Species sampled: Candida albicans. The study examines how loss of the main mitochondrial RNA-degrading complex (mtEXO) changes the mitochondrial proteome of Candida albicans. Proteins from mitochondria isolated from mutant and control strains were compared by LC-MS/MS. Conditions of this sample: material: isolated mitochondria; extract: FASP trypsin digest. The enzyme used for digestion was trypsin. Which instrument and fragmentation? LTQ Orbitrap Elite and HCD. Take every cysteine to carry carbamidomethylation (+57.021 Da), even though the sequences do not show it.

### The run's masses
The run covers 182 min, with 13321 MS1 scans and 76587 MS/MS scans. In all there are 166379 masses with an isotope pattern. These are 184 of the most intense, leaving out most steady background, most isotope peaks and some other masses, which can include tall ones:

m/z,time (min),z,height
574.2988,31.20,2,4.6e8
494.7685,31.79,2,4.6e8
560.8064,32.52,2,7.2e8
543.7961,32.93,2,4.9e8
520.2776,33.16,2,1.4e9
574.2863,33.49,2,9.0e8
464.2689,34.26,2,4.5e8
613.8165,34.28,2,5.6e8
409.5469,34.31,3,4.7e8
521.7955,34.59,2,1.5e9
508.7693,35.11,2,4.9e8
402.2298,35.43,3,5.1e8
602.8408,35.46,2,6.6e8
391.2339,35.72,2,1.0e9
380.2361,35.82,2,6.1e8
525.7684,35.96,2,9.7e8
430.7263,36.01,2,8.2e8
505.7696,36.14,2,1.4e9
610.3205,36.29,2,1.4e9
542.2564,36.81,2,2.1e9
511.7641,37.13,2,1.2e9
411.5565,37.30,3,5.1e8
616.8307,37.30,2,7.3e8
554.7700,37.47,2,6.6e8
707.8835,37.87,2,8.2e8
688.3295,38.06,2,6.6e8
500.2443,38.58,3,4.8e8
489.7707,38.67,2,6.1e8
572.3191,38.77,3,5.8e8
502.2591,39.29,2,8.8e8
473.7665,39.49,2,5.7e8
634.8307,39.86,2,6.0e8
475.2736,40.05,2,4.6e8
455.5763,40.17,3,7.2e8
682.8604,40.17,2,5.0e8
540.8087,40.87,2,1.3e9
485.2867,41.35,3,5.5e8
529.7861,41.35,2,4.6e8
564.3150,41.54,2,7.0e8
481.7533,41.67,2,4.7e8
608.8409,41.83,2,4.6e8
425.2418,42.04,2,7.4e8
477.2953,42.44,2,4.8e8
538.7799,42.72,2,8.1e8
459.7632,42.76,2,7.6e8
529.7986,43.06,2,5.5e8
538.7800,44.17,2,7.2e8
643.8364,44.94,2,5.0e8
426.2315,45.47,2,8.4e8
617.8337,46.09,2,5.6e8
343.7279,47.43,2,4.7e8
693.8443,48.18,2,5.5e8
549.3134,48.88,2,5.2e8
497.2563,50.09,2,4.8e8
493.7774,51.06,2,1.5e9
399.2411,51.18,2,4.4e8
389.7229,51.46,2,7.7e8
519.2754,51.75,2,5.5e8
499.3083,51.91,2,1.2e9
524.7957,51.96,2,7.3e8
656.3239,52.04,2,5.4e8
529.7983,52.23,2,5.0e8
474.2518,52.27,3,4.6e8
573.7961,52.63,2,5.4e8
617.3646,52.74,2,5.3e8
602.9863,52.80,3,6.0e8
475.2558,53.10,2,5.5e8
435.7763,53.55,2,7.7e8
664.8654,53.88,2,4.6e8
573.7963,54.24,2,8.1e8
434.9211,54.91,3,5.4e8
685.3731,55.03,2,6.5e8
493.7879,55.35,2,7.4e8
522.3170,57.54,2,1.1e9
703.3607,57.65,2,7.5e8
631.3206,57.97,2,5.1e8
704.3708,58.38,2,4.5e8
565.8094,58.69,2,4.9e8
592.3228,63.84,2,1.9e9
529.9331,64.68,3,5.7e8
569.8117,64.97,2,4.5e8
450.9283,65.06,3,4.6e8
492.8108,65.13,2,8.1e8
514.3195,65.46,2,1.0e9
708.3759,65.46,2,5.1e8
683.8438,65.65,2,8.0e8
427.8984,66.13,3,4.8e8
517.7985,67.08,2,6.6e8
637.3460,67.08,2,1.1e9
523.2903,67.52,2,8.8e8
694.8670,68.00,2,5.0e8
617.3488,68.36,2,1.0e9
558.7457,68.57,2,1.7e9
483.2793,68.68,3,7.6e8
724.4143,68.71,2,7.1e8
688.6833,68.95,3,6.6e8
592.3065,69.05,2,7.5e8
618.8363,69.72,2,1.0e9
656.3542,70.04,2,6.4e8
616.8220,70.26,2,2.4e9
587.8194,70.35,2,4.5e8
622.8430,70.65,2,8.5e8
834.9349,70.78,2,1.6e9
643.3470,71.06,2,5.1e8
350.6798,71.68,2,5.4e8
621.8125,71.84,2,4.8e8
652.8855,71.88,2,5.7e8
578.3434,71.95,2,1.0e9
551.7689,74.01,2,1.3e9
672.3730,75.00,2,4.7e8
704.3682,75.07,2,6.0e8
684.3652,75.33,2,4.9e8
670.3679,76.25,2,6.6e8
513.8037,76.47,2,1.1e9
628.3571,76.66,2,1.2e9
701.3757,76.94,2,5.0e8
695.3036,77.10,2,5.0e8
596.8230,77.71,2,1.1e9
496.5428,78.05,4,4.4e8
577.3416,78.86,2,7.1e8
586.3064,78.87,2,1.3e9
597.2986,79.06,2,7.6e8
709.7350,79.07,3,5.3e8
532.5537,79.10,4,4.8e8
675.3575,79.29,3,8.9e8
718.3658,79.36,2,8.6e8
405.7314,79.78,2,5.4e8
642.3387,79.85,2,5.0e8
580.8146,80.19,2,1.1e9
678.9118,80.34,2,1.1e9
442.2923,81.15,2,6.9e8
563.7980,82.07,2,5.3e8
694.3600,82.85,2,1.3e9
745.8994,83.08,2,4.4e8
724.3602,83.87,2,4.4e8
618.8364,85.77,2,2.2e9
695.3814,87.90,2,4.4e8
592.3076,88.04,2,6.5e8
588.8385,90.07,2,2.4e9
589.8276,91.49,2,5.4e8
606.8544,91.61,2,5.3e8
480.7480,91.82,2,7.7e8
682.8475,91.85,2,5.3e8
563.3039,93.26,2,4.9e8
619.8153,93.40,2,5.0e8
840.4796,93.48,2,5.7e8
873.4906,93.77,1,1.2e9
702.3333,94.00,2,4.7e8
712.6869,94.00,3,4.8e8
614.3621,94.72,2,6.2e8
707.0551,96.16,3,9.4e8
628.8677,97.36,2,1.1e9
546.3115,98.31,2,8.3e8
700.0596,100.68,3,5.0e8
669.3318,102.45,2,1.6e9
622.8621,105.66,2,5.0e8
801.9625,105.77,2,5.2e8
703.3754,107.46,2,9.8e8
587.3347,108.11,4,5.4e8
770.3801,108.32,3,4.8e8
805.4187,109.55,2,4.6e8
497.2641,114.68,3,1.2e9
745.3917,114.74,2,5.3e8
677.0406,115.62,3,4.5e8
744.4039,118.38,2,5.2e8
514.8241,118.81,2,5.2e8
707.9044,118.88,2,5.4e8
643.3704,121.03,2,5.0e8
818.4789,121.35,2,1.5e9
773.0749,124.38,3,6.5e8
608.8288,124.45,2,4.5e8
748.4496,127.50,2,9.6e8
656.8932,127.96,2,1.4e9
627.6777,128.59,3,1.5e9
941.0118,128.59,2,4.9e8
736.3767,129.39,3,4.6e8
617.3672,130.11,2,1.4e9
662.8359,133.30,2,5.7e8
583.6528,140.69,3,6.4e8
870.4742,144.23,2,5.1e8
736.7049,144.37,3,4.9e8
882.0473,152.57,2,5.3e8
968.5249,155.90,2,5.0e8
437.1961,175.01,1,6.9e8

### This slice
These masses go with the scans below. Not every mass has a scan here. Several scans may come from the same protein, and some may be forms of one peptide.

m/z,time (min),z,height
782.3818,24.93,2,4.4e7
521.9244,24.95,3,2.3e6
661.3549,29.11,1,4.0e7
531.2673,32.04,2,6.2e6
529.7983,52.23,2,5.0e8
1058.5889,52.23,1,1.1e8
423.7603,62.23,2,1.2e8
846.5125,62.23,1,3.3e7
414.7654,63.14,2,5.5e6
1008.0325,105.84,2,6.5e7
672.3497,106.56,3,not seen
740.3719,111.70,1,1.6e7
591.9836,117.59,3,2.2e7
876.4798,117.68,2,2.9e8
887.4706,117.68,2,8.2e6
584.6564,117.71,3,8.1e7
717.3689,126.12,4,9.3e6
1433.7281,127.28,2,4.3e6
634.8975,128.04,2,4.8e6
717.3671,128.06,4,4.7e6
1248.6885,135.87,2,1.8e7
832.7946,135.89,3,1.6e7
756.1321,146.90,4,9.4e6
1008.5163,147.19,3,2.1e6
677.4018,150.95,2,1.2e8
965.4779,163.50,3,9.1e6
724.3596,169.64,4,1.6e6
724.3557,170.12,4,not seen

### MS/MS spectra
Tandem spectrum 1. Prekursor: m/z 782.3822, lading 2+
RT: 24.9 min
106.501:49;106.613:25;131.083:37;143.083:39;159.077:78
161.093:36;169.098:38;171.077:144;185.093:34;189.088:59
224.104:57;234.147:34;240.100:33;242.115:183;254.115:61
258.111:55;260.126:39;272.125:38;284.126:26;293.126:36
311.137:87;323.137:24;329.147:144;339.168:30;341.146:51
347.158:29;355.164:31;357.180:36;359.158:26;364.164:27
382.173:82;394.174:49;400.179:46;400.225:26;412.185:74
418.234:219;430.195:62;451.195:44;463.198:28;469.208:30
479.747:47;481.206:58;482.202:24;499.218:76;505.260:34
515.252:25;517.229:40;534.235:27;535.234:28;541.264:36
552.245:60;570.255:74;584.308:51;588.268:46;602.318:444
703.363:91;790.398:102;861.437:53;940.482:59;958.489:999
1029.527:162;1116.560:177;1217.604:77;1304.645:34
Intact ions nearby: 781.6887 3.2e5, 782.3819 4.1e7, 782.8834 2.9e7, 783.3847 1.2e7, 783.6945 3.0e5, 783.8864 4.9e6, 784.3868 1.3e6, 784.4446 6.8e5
Proposed sequence: ASTSTSAPASTPSPSSK
Estimated probability: 99%
Runners-up: none
From: Acetyltransferase component of pyruvate dehydrogenase complex (LAT1, Q5AGX8)
Peak identities:
- y10, 958.489
- y6, 602.318
- y4, 418.234
- b3-H2O, 242.115
- y12, 1116.560
- y11, 1029.527
- b4-H2O, 329.147
- ST-H2O internal, 171.077
- y8, 790.398
- y7, 703.363
- b2, 159.077
- y13, 1217.604
- b5-H2O, 430.195
- SPS-H2O internal, 254.115
- y10-H2O, 940.482
- ST internal, 189.088
- y9, 861.437
- y6-H2O, 584.308
- y10^2+, 479.747
- b7-H2O, 588.268
- b6-H2O, 517.229
- b3, 260.126
- SPS internal, 272.125
- AP internal, 169.098
- a2, 131.083
- PASTPS internal, 541.264
- ST-CO internal, 161.093
- TSAP internal, 357.180
- y2, 234.147
- y5, 505.260
- PS internal, 185.093
- y14, 1304.645
- b4, 347.158
- b6, 535.234
- SPSS internal, 359.158
- y4-H2O, 400.225

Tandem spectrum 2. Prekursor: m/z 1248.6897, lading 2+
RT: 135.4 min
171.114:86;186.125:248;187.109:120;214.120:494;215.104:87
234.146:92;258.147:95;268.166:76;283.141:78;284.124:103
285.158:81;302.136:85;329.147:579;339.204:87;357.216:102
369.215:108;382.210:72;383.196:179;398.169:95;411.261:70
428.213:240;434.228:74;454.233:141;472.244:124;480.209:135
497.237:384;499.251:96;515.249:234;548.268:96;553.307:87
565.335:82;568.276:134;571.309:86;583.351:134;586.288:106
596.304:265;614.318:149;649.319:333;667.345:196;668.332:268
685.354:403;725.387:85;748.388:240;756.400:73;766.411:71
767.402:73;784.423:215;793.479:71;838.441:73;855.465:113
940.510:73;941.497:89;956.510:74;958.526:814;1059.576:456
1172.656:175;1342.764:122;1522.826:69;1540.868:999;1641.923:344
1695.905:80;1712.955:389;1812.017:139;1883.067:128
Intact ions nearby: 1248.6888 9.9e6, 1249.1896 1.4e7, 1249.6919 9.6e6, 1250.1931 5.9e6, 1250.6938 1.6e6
Proposed sequence: NVDVSVAVATPTGLITPIVTNAESK
Estimated probability: 99%
Runners-up: none
From: Acetyltransferase component of pyruvate dehydrogenase complex (LAT1, Q5AGX8)
Peak identities:
- y15, 1540.868
- y9, 958.526
- b3, 329.147
- b2, 214.120
- y10, 1059.576
- b7, 685.354
- y17, 1712.955
- b5-H2O, 497.237
- y16, 1641.923
- y6, 649.319
- b7-NH3, 668.332
- b6-H2O, 596.304
- a2, 186.125
- b4, 428.213
- y7, 748.388
- b5, 515.249
- b8, 784.423
- b7-H2O, 667.345
- y11, 1172.656
- b6, 614.318
- y18, 1812.017
- PTGLIT internal, 583.351
- y19, 1883.067
- y13, 1342.764
- VS internal, 187.109
- b9, 855.465
- VATP internal, 369.215
- DVS-H2O internal, 284.124
- VSVA internal, 357.216
- y5, 548.268
- SVA internal, 258.147
- y2, 234.146
- y9-NH3, 941.497
- VD internal, 215.104
- VA internal, 171.114
- DVS internal, 302.136
- y4, 434.228
- b10, 956.510
- y9-H2O, 940.510
- b9-NH3, 838.441
- b8-NH3, 767.402
- b8-H2O, 766.411
- TPIV internal, 411.261

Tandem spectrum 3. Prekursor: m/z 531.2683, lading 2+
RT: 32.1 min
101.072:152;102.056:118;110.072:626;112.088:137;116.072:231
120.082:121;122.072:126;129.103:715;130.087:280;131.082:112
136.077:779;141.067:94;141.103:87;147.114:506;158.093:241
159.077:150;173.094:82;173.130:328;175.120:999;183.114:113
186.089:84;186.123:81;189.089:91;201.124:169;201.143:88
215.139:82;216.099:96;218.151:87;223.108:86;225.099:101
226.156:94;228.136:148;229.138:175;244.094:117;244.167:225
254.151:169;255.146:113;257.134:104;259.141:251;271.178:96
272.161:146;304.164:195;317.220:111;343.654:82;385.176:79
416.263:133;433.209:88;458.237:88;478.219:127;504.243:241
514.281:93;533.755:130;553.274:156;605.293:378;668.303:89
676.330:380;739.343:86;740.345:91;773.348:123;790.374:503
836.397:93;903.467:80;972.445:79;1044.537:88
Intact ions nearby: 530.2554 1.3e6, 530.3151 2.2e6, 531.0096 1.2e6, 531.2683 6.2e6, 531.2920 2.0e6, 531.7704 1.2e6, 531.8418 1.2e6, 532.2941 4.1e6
Proposed sequence: ASLNATAEER
Estimated probability: 99%
Runners-up: none
From: Acetyltransferase component of pyruvate dehydrogenase complex (LAT1, Q5AGX8)
Peak identities:
- y1, 175.120
- y7, 790.374
- y6, 676.330
- y5, 605.293
- y4, 504.243
- y1-NH3, 158.093
- a3, 244.167
- y2, 304.164
- b3-H2O, 254.151
- b2, 159.077
- b3, 272.161
- imm. R-NH3, 112.088
- y7-NH3, 773.348
- imm. E, 102.056
- a2, 131.082
- b2-H2O, 141.067
- y3, 433.209
- y8, 903.467

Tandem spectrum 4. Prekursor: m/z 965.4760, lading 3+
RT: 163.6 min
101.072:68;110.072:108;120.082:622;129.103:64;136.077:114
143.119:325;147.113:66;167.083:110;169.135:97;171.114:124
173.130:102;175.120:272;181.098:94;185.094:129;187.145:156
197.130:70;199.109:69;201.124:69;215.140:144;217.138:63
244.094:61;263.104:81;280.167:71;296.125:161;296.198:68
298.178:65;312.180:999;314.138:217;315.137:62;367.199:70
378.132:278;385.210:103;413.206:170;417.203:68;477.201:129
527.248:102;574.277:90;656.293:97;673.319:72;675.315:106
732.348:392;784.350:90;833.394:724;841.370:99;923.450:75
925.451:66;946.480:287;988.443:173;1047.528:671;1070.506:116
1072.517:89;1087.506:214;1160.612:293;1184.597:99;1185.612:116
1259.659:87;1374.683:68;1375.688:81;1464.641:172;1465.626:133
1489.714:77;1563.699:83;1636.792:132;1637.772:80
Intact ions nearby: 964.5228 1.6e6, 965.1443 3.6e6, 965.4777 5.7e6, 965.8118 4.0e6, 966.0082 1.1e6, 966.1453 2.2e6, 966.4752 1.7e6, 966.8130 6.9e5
Proposed sequence: AVPSEVNEQGFVFDDVITITGTFDHR picked at isotope +1
Estimated probability: 80%
Runners-up: AVPSEVN(deam)EQGFVFDDVITITGTFDHR, 5%
Deamidation and a 13C precursor both add about 1 Da.
From: Acetyltransferase component of pyruvate dehydrogenase complex (LAT1, Q5AGX8)
Peak identities (first sequence):
- y2, 312.180
- y7, 833.394
- y9, 1047.528
- imm. F, 120.082
- y6, 732.348
- a2, 143.119
- y10, 1160.612
- y8, 946.480
- FDD internal, 378.132
- y1, 175.120
- PSE internal, 314.138
- VPSE internal, 413.206
- PSE-H2O internal, 296.125
- IT-CO internal, 187.145
- IT internal, 215.140
- y14, 1636.792
- VFDD internal, 477.201
- PS internal, 185.094
- b2, 171.114
- PS-H2O internal, 167.083
- imm. H, 110.072
- PSEVN internal, 527.248
- VP-CO internal, 169.135
- PSEVNE internal, 656.293
- y4, 574.277
- FD internal, 263.104
- VP internal, 197.130
- y7^2+, 417.203
- imm. Q, 101.072
- NE internal, 244.094

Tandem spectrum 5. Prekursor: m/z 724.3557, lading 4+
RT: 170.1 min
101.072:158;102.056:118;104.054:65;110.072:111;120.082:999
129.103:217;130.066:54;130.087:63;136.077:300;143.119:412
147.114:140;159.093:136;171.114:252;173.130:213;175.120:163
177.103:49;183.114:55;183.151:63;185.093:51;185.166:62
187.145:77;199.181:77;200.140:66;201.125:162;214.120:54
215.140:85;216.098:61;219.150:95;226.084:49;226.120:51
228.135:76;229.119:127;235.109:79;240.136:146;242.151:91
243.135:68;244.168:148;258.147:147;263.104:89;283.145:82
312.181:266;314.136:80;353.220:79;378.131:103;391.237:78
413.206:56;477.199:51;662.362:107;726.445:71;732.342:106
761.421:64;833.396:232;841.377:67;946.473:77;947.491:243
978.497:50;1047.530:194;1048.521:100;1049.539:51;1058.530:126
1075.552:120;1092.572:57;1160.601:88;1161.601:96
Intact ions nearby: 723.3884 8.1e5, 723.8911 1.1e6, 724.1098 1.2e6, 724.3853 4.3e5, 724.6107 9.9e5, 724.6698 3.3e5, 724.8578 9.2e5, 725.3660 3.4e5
Proposed sequence: AVPSEVN(deam)EQGFVFDDVITITGTFDHR
Estimated probability: 65%
Runners-up: AVPSEVNEQ(deam)GFVFDDVITITGTFDHR, 15%; AVPSEVNEQGFVFDDVITITGTFDHR picked at isotope +1, 10%
Deamidation and a 13C precursor both add about 1 Da.
From: Acetyltransferase component of pyruvate dehydrogenase complex (LAT1, Q5AGX8)
Peak identities (first sequence):
- imm. F, 120.082
- a2, 143.119
- y2, 312.181
- b2, 171.114
- y7, 833.396
- y9, 1047.530
- y1, 175.120
- imm. Q, 101.072
- imm. E, 102.056
- imm. H, 110.072
- y6, 732.342
- FDD internal, 378.131
- y10 iso1, 1161.601
- y10, 1160.601
- PSE internal, 314.136
- y8, 946.473
- VPSE internal, 413.206
- VFDD internal, 477.199

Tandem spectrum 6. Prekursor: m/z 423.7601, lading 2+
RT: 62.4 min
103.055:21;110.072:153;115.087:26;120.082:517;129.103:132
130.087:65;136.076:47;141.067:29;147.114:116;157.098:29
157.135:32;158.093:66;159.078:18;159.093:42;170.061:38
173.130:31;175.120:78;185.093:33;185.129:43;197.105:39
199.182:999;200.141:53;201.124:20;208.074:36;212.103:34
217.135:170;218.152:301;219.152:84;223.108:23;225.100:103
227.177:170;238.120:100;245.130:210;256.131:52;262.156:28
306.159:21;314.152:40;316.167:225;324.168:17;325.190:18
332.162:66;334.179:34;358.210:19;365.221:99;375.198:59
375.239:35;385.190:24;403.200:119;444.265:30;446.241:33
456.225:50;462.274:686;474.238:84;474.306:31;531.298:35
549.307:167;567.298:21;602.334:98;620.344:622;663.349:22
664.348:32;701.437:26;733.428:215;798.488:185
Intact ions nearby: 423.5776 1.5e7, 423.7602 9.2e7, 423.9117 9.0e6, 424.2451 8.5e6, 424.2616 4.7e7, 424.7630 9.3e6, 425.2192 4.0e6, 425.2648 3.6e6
Proposed sequence: IIASPFAK
Estimated probability: 99%
Runners-up: none
From: Acetyltransferase component of pyruvate dehydrogenase complex (LAT1, Q5AGX8)
Peak identities:
- a2, 199.182
- y4, 462.274
- y6, 620.344
- imm. F, 120.082
- y2, 218.152
- PFA internal, 316.167
- y7, 733.428
- PF internal, 245.130
- b2, 227.177
- PF-CO internal, 217.135
- y5, 549.307
- y1-H2O, 129.103
- ASPF internal, 403.200
- y1, 147.114
- ASP-H2O internal, 238.120
- y3, 365.221
- y6-H2O, 602.334
- SPF internal, 332.162
- y1-NH3, 130.087
- y2-H2O, 200.141
- ASP internal, 256.131
- IA internal, 185.129
- SPF-H2O internal, 314.152
- y5-H2O, 531.298
- SP internal, 185.093
- IA-CO internal, 157.135
- y4-H2O, 444.265
- SP-CO internal, 157.098
- AS-H2O internal, 141.067
- y2-NH3, 201.124
- y7-H2O^2+, 358.210
- AS internal, 159.078

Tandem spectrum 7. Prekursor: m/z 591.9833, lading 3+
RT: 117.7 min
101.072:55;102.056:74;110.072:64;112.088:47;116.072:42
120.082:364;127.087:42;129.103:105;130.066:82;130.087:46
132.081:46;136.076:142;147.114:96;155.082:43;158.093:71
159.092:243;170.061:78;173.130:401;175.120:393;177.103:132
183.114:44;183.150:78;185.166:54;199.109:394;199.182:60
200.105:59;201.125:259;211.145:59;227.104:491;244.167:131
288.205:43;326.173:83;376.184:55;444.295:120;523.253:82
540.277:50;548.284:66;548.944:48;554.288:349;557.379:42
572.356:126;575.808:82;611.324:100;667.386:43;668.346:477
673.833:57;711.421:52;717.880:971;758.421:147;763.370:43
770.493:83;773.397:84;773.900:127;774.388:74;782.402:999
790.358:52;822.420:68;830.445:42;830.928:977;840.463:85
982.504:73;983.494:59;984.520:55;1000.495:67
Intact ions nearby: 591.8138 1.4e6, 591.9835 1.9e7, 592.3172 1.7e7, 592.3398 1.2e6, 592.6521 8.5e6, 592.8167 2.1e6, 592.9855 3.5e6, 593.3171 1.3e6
Proposed sequence: IPEVNAAWLGEQGVIR and a sodium ion in place of a proton (+21.982 Da), position not fixed by the fragments
Estimated probability: 90%
Runners-up: none
From: Acetyltransferase component of pyruvate dehydrogenase complex (LAT1, Q5AGX8)
Peak identities:
- y14^2+, 782.402
- y15^2+, 830.928
- y13^2+, 717.880
- PE internal, 227.104
- y12^2+, 668.346
- PE-CO internal, 199.109
- y1, 175.120
- y15^3+, 554.288
- imm. W, 159.092
- y14-H2O^2+ iso1, 773.900
- y5, 572.356
- y4, 444.295
- y11^2+, 611.324
- y14-H2O^2+, 773.397
- PEV internal, 326.173
- y10^2+, 575.808
- a2, 183.150
- imm. E, 102.056
- y1-NH3, 158.093
- y15-NH3^2+, 822.420
- b2, 211.145
- imm. Q, 101.072
- imm. R-NH3, 112.088
- y7-NH3, 763.370
- y2, 288.205

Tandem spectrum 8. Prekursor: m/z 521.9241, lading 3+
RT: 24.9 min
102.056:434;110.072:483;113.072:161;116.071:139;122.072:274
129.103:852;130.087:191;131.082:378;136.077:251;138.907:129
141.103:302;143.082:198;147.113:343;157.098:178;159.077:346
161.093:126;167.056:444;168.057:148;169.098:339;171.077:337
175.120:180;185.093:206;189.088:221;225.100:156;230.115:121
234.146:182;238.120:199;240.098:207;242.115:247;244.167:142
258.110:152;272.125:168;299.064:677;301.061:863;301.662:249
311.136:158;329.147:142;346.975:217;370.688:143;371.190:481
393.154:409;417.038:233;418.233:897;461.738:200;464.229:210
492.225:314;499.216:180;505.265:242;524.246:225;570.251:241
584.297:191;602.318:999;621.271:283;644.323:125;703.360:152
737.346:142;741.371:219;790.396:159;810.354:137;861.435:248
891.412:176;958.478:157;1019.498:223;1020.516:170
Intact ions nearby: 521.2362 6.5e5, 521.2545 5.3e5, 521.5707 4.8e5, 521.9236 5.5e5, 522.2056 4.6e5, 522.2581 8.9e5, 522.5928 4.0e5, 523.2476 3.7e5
Same neutral mass as scan 1, in a different charge state and at about the same time. Shared peaks include that scan's y2, y4, y5, y6, y7, y8, y9 and y10.
Proposed sequence: ASTSTSAPASTPSPSSK
Estimated probability: 99%
Runners-up: none
From: Acetyltransferase component of pyruvate dehydrogenase complex (LAT1, Q5AGX8)
Peak identities:
- y6, 602.318
- y4, 418.233
- y1-H2O, 129.103
- a2, 131.082
- b2, 159.077
- y1, 147.113
- y6^2+, 301.662
- y9, 861.435
- b3-H2O, 242.115
- y5, 505.265
- y1-NH3, 130.087
- y2, 234.146
- SPS internal, 272.125
- y8, 790.396
- y10, 958.478
- y7, 703.360
- b4-H2O, 329.147
- y3^2+, 161.093

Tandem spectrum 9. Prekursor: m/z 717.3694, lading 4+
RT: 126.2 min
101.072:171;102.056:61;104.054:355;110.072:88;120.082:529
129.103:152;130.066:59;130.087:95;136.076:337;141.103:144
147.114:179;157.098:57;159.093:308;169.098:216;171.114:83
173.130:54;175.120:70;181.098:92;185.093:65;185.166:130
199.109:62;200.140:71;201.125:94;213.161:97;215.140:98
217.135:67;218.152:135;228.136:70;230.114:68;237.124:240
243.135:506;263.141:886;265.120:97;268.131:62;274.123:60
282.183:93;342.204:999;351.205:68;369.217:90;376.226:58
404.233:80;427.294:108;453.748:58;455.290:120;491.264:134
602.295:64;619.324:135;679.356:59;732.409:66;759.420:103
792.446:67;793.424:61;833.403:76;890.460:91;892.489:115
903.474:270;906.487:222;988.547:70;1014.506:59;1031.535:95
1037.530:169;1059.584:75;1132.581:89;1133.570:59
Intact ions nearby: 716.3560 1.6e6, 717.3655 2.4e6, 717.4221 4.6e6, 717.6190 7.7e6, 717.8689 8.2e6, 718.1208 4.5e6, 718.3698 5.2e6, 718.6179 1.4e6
Proposed sequence: FPPHTVINMPALSPTMTQGNIQSWAK
Estimated probability: 99%
Runners-up: none
From: Acetyltransferase component of pyruvate dehydrogenase complex (LAT1, Q5AGX8)
Peak identities:
- imm. F, 120.082
- imm. M, 104.054
- imm. W, 159.093
- y8, 903.474
- b8, 906.487
- y1, 147.114
- imm. Q, 101.072
- b9, 1037.530
- y1-H2O, 129.103
- y2, 218.152
- y5, 619.324
- y4, 491.264
- y9, 1031.535
- y1-NH3, 130.087
- y2-NH3, 201.125
- PAL internal, 282.183
- PALS internal, 369.217
- y10, 1132.581
- imm. H, 110.072
- y3, 404.233
- y2-H2O, 200.140
- a2, 217.135
- b7, 792.446
- y6, 732.409
- y5-NH3, 602.295
- b15-H2O^2+, 793.424
- y9-NH3, 1014.506
- b6, 679.356
- b8^2+, 453.748

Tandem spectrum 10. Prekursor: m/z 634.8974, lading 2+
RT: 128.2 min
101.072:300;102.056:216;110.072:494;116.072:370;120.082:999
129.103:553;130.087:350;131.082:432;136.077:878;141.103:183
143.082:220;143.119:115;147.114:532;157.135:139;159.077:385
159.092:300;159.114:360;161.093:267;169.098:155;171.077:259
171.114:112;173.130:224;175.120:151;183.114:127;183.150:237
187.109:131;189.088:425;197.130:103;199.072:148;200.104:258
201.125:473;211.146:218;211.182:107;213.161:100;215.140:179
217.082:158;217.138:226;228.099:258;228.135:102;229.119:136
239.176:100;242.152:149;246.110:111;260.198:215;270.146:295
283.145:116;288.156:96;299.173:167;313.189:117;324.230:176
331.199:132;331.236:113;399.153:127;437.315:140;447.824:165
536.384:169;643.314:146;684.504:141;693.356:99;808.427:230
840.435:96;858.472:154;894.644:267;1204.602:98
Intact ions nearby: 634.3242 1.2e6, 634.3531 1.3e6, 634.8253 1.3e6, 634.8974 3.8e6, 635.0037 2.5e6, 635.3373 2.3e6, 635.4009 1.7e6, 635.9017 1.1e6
Proposed sequence: SASEPIILVVLK
Estimated probability: 99%
Runners-up: none
From: MIF4G domain-containing protein (CAALFM_C203550CA, A0A1D8PGW7)
Peak identities:
- y1-H2O, 129.103
- y1, 147.114
- a2, 131.082
- b2, 159.077
- y1-NH3, 130.087
- y8, 894.644
- b3-H2O, 228.099
- imm. E, 102.056
- y2, 260.198
- y8^2+, 447.824
- y6, 684.504
- b3, 246.110

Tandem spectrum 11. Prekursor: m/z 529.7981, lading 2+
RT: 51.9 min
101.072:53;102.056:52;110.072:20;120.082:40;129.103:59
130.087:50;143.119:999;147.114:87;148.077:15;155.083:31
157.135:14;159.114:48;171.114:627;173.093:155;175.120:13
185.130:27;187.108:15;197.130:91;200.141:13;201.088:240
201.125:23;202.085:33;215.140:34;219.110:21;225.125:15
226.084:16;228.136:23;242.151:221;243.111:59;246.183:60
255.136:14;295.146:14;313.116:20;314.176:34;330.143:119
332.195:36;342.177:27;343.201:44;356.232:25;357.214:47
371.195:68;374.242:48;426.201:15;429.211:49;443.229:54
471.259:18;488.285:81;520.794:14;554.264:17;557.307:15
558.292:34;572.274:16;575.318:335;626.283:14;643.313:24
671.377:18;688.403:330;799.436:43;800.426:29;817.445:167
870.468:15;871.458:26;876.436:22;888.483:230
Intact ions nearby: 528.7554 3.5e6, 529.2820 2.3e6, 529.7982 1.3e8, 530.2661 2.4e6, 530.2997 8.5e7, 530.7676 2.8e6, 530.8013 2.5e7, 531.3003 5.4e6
Proposed sequence: GLAEISNQVK
Estimated probability: 99%
Runners-up: none
From: Acetyltransferase component of pyruvate dehydrogenase complex (LAT1, Q5AGX8)
Peak identities:
- a2, 143.119
- b2, 171.114
- y5, 575.318
- y6, 688.403
- AE internal, 201.088
- y8, 888.483
- b3, 242.151
- y7, 817.445
- AE-CO internal, 173.093
- SNQ internal, 330.143
- y1, 147.114
- y4, 488.285
- b4, 371.195
- y2, 246.183
- y1-H2O, 129.103
- NQ internal, 243.111
- ISNQ internal, 443.229
- imm. Q, 101.072
- imm. E, 102.056
- y1-NH3, 130.087
- SNQV internal, 429.211
- y3, 374.242
- y3-NH3, 357.214
- a4, 343.201
- y7-H2O, 799.436
- y5-NH3, 558.292
- SN internal, 202.085
- y7-NH3, 800.426
- NQV internal, 342.177
- LA internal, 185.130
- y8-NH3, 871.458
- y3-H2O, 356.232
- IS internal, 201.125
- QV internal, 228.136
- y4-NH3, 471.259
- y6-NH3, 671.377
- y5-H2O, 557.307
- y8-H2O, 870.468
- LA-CO internal, 157.135
- p-H2O^2+, 520.794
- QV-CO internal, 200.141

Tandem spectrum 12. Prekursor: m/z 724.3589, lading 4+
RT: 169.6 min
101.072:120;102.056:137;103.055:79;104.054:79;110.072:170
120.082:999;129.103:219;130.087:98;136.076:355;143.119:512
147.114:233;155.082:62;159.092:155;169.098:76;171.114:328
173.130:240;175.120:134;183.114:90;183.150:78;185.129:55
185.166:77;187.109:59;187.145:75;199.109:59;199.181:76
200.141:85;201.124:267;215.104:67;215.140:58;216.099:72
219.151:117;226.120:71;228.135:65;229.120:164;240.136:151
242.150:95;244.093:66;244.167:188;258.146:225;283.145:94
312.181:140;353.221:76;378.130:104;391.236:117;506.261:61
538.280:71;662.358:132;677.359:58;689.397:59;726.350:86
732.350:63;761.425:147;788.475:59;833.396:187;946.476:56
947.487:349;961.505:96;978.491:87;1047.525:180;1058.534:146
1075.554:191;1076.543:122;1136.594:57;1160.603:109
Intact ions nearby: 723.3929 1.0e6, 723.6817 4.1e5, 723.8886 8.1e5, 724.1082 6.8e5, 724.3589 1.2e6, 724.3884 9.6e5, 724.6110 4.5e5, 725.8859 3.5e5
Proposed sequence: AVPSEVNEQGFVFDDVITITGTFDHR picked at isotope +1
Estimated probability: 80%
Runners-up: AVPSEVN(deam)EQGFVFDDVITITGTFDHR, 5%
Deamidation and a 13C precursor both add about 1 Da.
From: Acetyltransferase component of pyruvate dehydrogenase complex (LAT1, Q5AGX8)
Peak identities (first sequence):
- imm. F, 120.082
- a2, 143.119
- y8 iso1, 947.487
- b2, 171.114
- y7, 833.396
- y9, 1047.525
- imm. H, 110.072
- y2, 312.181
- imm. E, 102.056
- y1, 175.120
- imm. Q, 101.072
- y10, 1160.603
- FDD internal, 378.130
- y6, 732.350
- y8, 946.476

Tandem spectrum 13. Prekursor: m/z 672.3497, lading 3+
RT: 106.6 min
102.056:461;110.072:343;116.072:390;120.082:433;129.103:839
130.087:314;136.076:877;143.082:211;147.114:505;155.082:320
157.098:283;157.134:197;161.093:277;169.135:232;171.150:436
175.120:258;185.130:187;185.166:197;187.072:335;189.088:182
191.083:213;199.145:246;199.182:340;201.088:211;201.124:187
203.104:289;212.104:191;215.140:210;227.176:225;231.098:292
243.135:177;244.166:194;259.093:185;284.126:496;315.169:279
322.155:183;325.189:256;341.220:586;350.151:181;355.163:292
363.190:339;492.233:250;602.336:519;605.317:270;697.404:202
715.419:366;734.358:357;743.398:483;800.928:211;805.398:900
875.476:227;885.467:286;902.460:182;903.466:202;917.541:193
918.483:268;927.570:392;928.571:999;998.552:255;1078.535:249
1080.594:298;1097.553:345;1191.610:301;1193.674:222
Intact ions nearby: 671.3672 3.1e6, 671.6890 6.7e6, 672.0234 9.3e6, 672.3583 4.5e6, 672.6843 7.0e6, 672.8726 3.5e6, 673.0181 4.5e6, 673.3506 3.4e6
Proposed sequence: KVGDELTPGEAIAEIETDK
Estimated probability: 90%
Runners-up: none
From: Acetyltransferase component of pyruvate dehydrogenase complex (LAT1, Q5AGX8)
Peak identities:
- y7, 805.398
- y1-H2O, 129.103
- y1, 147.114
- b7, 743.398
- imm. E, 102.056
- y6, 734.358
- b11, 1097.553
- y3, 363.190
- y1-NH3, 130.087
- y5, 605.317
- y8, 918.483
- y4, 492.233

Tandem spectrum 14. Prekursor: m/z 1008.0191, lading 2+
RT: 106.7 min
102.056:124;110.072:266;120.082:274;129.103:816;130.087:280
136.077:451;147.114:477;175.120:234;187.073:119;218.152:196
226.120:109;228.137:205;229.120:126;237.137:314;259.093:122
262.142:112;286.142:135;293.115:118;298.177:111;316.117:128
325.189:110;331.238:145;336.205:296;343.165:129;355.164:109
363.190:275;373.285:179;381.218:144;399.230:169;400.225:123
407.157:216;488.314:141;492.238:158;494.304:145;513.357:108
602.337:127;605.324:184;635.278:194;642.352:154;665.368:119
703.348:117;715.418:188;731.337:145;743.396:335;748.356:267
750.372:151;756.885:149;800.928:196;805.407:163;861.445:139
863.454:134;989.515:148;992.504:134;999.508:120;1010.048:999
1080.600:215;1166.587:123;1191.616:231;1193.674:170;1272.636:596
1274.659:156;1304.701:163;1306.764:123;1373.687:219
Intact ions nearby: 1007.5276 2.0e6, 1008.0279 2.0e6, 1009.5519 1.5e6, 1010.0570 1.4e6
The same neutral mass as scan 13, in a different charge state and at about the same time. Shared peaks include scan 13's b7, y1, y3, y4, y5 and y7.
Proposed sequence: KVGDELTPGEAIAEIETDK
Estimated probability: 99%
Runners-up: none
From: Acetyltransferase component of pyruvate dehydrogenase complex (LAT1, Q5AGX8)
Peak identities:
- y1-H2O, 129.103
- y12, 1272.636
- y1, 147.114
- b7, 743.396
- y1-NH3, 130.087
- y3, 363.190
- y13, 1373.687
- y5, 605.324
- y7, 805.407
- y4, 492.238
- b6, 642.352
- y9, 989.515
- imm. E, 102.056
- b4, 400.225
- p-NH3^2+, 999.508
- y2, 262.142
- PGEA internal, 355.164
Probable second peptide in the scan: VGEEEYLLYTDKEILAK/2 at m/z 1007.03, with y2 218.152, b3 286.142, y3 331.238, y9 1080.600, y11 1306.764

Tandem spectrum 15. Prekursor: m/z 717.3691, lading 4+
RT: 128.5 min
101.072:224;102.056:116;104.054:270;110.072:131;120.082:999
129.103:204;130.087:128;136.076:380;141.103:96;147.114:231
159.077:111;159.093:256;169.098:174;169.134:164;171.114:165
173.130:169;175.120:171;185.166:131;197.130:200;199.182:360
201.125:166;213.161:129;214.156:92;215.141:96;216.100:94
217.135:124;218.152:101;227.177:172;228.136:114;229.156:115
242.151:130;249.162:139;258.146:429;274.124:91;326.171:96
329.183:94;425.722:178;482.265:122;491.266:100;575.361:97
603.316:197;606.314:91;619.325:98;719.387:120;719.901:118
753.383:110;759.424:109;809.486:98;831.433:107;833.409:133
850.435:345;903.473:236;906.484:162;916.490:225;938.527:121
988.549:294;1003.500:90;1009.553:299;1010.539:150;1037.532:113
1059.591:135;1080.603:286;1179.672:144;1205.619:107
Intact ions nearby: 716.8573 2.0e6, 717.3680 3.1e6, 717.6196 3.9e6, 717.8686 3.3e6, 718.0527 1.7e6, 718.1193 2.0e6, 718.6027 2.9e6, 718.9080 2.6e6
The same precursor as scan 9, but 2 min later. The peaks in common include that scan's b8, b9, y1, y2, y4, y5 and y8.
Proposed sequence: FPPHTVINMPALSPTMTQGNIQSWAK
Estimated probability: 90%
Runners-up: none
From: Acetyltransferase component of pyruvate dehydrogenase complex (LAT1, Q5AGX8)
Peak identities:
- imm. F, 120.082
- imm. M, 104.054
- imm. W, 159.093
- y8, 903.473
- y1, 147.114
- imm. Q, 101.072
- y1-H2O, 129.103
- b11^2+, 603.316
- y2-NH3, 201.125
- b8, 906.484
- imm. H, 110.072
- y1-NH3, 130.087
- a2, 217.135
- b9, 1037.532
- y15^2+, 831.433
- b11, 1205.619
- y2, 218.152
- y4, 491.266
- y5, 619.325
- IQS internal, 329.183

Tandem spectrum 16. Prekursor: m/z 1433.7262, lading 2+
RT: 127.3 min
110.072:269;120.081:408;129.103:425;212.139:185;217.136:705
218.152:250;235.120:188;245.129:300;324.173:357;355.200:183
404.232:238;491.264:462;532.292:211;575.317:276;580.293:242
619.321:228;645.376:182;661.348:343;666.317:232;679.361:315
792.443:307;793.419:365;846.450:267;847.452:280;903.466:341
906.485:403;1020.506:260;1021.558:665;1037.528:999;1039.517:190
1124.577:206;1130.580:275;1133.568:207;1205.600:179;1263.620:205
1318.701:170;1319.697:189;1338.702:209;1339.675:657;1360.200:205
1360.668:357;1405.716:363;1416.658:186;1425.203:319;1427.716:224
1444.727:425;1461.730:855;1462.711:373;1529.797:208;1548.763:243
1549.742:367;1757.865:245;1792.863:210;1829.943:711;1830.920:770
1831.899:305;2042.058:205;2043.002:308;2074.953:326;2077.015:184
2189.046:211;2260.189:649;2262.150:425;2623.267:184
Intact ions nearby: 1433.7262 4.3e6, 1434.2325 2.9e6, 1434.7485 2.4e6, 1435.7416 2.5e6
Same neutral mass as scan 15, at another charge. Shared peaks include scan 15's b8, b9, b11, y2, y4, y5 and y8.
Proposed sequence: FPPHTVINMPALSPTMTQGNIQSWAK
Estimated probability: 99%
Runners-up: none
From: Acetyltransferase component of pyruvate dehydrogenase complex (LAT1, Q5AGX8)
Peak identities:
- b9, 1037.528
- y13, 1461.730
- y17, 1829.943
- a2, 217.136
- y4, 491.264
- y1-H2O, 129.103
- imm. F, 120.081
- b8, 906.485
- b15-H2O^2+, 793.419
- b13, 1405.716
- b3-H2O, 324.173
- b25^2+, 1360.668
- b6-H2O, 661.348
- y8, 903.466
- p-NH3^2+, 1425.203
- b6, 679.361
- b7, 792.443
- b2, 245.129
- y7 iso1, 847.452
- imm. H, 110.072
- y7, 846.450
- b9-NH3, 1020.506
- y2, 218.152
- y14, 1548.763
- b5, 580.293
- y3, 404.232
- y5, 619.321
- PPHTV internal, 532.292
- b21^2+, 1124.577
- y11, 1263.620
- y25^2+, 1360.200
- b12 iso1, 1319.697
- PH internal, 235.120
- PPHTVI internal, 645.376
- b11, 1205.600
- b12, 1318.701

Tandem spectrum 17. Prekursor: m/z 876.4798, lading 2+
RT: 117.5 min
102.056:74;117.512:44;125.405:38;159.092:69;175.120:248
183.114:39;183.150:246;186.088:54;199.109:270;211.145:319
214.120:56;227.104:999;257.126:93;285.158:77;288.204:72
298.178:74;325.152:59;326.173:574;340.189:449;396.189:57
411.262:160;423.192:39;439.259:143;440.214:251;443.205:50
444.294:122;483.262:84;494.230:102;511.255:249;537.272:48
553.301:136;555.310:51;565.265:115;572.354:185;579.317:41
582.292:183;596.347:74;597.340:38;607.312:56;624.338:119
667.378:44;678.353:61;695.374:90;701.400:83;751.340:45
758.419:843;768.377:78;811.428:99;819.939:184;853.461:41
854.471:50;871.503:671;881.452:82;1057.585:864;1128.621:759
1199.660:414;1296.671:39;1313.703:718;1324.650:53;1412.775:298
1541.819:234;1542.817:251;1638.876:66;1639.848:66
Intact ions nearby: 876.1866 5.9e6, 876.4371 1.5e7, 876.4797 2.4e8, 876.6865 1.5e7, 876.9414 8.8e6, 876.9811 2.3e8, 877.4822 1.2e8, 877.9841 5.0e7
Compared with scan 7, the neutral mass is about 21.98 Da lighter. Recurring here: that scan's b2, y1, y2, y4 and y5. Moved by the same mass, divided by the ion's charge: that scan's y15^2+ to 819.939.
Proposed sequence: IPEVNAAWLGEQGVIR
Estimated probability: 99%
Runners-up: none
From: Acetyltransferase component of pyruvate dehydrogenase complex (LAT1, Q5AGX8)
Peak identities:
- PE internal, 227.104
- y9, 1057.585
- y7, 758.419
- y10, 1128.621
- y12, 1313.703
- y8, 871.503
- PEV internal, 326.173
- b3, 340.189
- y11, 1199.660
- b2, 211.145
- y13, 1412.775
- PE-CO internal, 199.109
- y14 iso1, 1542.817
- PEVN internal, 440.214
- PEVNA internal, 511.255
- y1, 175.120
- a2, 183.150
- y14, 1541.819
- y5, 572.354
- y15^2+, 819.939
- PEVNAA internal, 582.292
- a4, 411.262
- b4, 439.259
- b5, 553.301
- y4, 444.294
- b6, 624.338
- y15-NH3^2+, 811.428
- NAA internal, 257.126
- b7, 695.374
- y6, 701.400
- b8, 881.452
- VNA internal, 285.158
- a6, 596.347
- imm. E, 102.056
- y2, 288.204
- imm. W, 159.092
- y15, 1638.876
- b7-NH3, 678.353
- b6-NH3, 607.312
- VN internal, 214.120
- NA internal, 186.088
- NAAW internal, 443.205
- y8-NH3, 854.471
- a7, 667.378
- a8, 853.461
- y12-NH3, 1296.671

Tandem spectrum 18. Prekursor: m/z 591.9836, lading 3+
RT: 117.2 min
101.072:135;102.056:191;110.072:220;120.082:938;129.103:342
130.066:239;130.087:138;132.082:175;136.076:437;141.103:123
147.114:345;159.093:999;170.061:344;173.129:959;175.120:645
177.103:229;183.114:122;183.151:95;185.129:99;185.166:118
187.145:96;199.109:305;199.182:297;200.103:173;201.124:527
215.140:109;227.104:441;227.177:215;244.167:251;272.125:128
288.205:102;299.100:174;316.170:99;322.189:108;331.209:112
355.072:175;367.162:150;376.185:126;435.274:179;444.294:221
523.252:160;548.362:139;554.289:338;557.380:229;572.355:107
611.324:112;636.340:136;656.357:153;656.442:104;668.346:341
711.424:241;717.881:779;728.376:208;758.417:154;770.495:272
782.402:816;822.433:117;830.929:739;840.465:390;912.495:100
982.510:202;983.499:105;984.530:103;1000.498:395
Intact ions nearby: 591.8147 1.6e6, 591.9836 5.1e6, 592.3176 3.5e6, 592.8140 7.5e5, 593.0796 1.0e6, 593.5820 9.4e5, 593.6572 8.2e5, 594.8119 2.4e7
Same precursor as scan 7. Shared peaks include scan 7's y4, y5, y11^2+, y12^2+, y13^2+, y14^2+, y15^2+ and y15^3+.
Proposed sequence: IPEVNAAWLGEQGVIR + a sodium ion in place of a proton (+21.982 Da) (site open)
Estimated probability: 90%
Runners-up: none
From: Acetyltransferase component of pyruvate dehydrogenase complex (LAT1, Q5AGX8)
Peak identities:
- imm. W, 159.093
- y14^2+, 782.402
- y13^2+, 717.881
- y15^2+, 830.929
- y1, 175.120
- y12^2+, 668.346
- y15^3+, 554.289
- y4, 444.294
- imm. E, 102.056
- imm. Q, 101.072
- y11^2+, 611.324
- y5, 572.355
- y2, 288.205
- a2, 183.151

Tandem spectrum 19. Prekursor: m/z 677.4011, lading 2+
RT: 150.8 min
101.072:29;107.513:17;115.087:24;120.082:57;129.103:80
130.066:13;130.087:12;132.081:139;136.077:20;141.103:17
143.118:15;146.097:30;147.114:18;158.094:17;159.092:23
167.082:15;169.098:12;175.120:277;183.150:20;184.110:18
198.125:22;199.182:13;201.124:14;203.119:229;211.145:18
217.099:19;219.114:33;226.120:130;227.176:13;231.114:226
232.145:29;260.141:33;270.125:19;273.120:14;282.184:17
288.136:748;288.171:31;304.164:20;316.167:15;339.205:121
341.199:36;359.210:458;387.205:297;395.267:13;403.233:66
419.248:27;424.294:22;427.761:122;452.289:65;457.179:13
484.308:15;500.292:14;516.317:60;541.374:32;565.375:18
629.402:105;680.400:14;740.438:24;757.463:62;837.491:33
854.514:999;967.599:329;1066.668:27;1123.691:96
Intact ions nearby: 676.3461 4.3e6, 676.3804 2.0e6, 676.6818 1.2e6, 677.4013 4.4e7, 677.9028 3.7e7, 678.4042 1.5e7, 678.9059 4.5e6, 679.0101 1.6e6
Proposed sequence: unidentified

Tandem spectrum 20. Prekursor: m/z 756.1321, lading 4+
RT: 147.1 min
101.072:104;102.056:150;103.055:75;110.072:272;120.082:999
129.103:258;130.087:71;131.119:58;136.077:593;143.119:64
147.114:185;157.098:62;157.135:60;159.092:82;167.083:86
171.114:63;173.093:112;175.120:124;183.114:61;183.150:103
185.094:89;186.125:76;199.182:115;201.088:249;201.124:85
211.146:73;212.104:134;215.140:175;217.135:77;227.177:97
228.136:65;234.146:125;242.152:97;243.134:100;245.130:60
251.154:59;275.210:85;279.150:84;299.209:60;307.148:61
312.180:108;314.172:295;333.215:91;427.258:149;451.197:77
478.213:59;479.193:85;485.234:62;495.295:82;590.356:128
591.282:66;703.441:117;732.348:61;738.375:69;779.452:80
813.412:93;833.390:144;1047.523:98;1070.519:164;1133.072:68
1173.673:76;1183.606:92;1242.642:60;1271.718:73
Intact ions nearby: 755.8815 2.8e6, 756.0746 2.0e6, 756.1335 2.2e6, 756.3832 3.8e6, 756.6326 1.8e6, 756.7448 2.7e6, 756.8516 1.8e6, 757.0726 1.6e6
Proposed sequence: KAVPSEVNEQGFVFDDVITITGTFDHR
Estimated probability: 90%
Runners-up: none
From: Acetyltransferase component of pyruvate dehydrogenase complex (LAT1, Q5AGX8)
Peak identities:
- imm. F, 120.082
- imm. H, 110.072
- imm. E, 102.056
- y7, 833.390
- y1, 175.120
- y2, 312.180
- imm. Q, 101.072
- y9, 1047.523
- b5^2+, 242.152
- b2-NH3, 183.114
- y6, 732.348
- b3, 299.209

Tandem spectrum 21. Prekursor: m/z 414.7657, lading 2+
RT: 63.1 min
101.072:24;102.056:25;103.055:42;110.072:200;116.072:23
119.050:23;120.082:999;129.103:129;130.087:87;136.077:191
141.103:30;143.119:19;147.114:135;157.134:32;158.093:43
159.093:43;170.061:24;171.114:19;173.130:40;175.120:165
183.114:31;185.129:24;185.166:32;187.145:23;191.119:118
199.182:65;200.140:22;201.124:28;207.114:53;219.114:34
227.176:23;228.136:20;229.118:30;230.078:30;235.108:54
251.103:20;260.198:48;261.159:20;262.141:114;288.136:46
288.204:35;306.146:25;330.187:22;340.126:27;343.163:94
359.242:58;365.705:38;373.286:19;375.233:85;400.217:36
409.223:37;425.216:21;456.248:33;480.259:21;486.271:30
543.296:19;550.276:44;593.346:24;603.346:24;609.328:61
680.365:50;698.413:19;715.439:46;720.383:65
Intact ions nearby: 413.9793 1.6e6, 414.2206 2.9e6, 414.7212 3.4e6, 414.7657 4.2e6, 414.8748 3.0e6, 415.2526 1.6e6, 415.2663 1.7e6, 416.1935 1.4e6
Proposed sequence: INDLLIK
Estimated probability: 90%
Runners-up: none
From: Acetyltransferase component of pyruvate dehydrogenase complex (LAT1, Q5AGX8)
Peak identities:
- y1, 147.114
- y1-H2O, 129.103
- b3, 343.163
- y1-NH3, 130.087
- y2, 260.198
- y6, 715.439
- b4, 456.248
- a2, 200.140
- b2, 228.136
- y6-NH3, 698.413
- y3, 373.286

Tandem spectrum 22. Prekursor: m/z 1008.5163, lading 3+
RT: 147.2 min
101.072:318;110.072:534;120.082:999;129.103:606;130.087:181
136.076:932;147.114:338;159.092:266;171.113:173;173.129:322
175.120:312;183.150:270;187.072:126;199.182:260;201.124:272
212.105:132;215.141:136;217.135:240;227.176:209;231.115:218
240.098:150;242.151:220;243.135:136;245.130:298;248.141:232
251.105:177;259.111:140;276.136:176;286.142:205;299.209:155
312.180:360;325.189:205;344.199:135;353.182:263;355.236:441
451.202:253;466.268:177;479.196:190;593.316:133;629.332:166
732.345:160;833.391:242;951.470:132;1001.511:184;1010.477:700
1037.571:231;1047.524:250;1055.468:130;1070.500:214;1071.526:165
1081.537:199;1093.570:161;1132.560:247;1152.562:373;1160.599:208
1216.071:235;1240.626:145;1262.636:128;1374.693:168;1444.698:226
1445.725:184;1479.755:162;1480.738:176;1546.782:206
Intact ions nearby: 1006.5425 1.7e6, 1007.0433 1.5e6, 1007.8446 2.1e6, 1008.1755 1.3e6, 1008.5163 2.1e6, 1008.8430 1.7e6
Proposed sequence: KAVPSEVNEQGFVFDDVITITGTFDHR picked at isotope +2
Estimated probability: 85%
Runners-up: none
From: Acetyltransferase component of pyruvate dehydrogenase complex (LAT1, Q5AGX8)
Peak identities:
- imm. F, 120.082
- imm. H, 110.072
- y2, 312.180
- imm. Q, 101.072
- y1, 175.120
- y9, 1047.524
- y7, 833.391
- b5^2+, 242.151
- y10, 1160.599
- b5-NH3, 466.268
- y12, 1374.693
- y6, 732.345
- b3, 299.209

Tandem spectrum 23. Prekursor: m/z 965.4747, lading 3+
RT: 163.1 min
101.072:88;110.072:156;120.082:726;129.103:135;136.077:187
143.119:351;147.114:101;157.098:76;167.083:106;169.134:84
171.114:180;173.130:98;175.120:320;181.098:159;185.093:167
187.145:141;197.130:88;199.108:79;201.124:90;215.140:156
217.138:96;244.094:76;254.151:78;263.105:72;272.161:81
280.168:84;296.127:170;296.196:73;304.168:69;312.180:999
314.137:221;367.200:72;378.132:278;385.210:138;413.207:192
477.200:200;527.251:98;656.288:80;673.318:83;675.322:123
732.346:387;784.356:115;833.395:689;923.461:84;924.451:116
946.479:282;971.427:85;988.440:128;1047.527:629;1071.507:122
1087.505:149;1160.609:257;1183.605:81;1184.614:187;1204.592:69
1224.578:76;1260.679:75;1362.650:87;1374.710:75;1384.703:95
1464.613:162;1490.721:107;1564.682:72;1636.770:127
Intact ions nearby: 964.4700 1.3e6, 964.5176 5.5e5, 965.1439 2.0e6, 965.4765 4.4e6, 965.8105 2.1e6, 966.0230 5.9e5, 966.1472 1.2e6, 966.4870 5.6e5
Proposed sequence: AVPSEVN(deam)EQGFVFDDVITITGTFDHR
Estimated probability: 35%
Runners-up: AVPSEVNEQGFVFDDVITITGTFDHR picked at isotope +1, 20%; AVPSEVNEQ(deam)GFVFDDVITITGTFDHR, 10%
From: Acetyltransferase component of pyruvate dehydrogenase complex (LAT1, Q5AGX8), if the peptide is right
Peak identities (first sequence):
- y2, 312.180
- imm. F, 120.082
- y7, 833.395
- y9, 1047.527
- y6, 732.346
- a2, 143.119
- y1, 175.120
- y8, 946.479
- FDD internal, 378.132
- y10, 1160.609
- PSE internal, 314.137
- VFDD internal, 477.200
- VPSE internal, 413.207
- b2, 171.114
- PSE-H2O internal, 296.127
- PS internal, 185.093
- IT internal, 215.140
- imm. H, 110.072
- IT-CO internal, 187.145
- y5, 675.322
- PS-H2O internal, 167.083
- imm. Q, 101.072
- VP internal, 197.130
- y24^2+, 1362.650
- VP-CO internal, 169.134
- ITG internal, 272.161
- ITG-H2O internal, 254.151
- PS-CO internal, 157.098
- y12, 1374.710
- FD internal, 263.105
- GFV internal, 304.168

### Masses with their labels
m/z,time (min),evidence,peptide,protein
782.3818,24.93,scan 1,ASTSTSAPASTPSPSSK,LAT1
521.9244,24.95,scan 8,ASTSTSAPASTPSPSSK,LAT1
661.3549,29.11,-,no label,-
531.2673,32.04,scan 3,ASLNATAEER,LAT1
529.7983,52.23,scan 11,GLAEISNQVK,LAT1
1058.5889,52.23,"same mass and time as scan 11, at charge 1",GLAEISNQVK,LAT1
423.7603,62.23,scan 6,IIASPFAK,LAT1
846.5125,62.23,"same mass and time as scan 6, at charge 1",IIASPFAK,LAT1
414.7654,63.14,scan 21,INDLLIK,LAT1
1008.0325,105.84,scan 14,KVGDELTPGEAIAEIETDK,LAT1
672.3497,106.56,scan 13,KVGDELTPGEAIAEIETDK,LAT1
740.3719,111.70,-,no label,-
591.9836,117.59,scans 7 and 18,"IPEVNAAWLGEQGVIR, carrying a sodium ion in place of a proton (+21.982 Da) at an undetermined site",LAT1
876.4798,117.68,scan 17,IPEVNAAWLGEQGVIR,LAT1
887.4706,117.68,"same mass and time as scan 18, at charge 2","IPEVNAAWLGEQGVIR plus a sodium ion in place of a proton (+21.982 Da), site not determined",LAT1
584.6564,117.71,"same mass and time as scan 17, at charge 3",IPEVNAAWLGEQGVIR,LAT1
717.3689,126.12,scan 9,FPPHTVINMPALSPTMTQGNIQSWAK,LAT1
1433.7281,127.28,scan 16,FPPHTVINMPALSPTMTQGNIQSWAK,LAT1
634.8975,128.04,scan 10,SASEPIILVVLK,MIF4G domain-containing protein (A0A1D8PGW7)
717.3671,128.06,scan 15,FPPHTVINMPALSPTMTQGNIQSWAK,LAT1
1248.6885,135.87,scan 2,NVDVSVAVATPTGLITPIVTNAESK,LAT1
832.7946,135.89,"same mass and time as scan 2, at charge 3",NVDVSVAVATPTGLITPIVTNAESK,LAT1
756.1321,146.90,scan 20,KAVPSEVNEQGFVFDDVITITGTFDHR,LAT1
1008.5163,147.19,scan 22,KAVPSEVNEQGFVFDDVITITGTFDHR picked at isotope +2,LAT1
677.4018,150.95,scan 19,no label,-
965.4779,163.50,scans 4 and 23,AVPSEVNEQGFVFDDVITITGTFDHR picked at isotope +1 (uncertain),LAT1
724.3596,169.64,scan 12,AVPSEVNEQGFVFDDVITITGTFDHR picked at isotope +1 (uncertain),LAT1
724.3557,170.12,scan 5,AVPSEVN(deam)EQGFVFDDVITITGTFDHR (uncertain),LAT1

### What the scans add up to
- Scans 1, 2, 3, 4, 5, 6, 7, 8, 9, 11, 12, 13, 14, 15, 16, 17, 18, 20, 21 and 22: 11 peptides of Acetyltransferase component of pyruvate dehydrogenase complex (LAT1, Q5AGX8). These scans cover residues 41-85, 159-175, 182-189, 288-297, 302-308, 317-332, 336-370 and 425-451 of its 477 residues. Scan 23 may belong here too.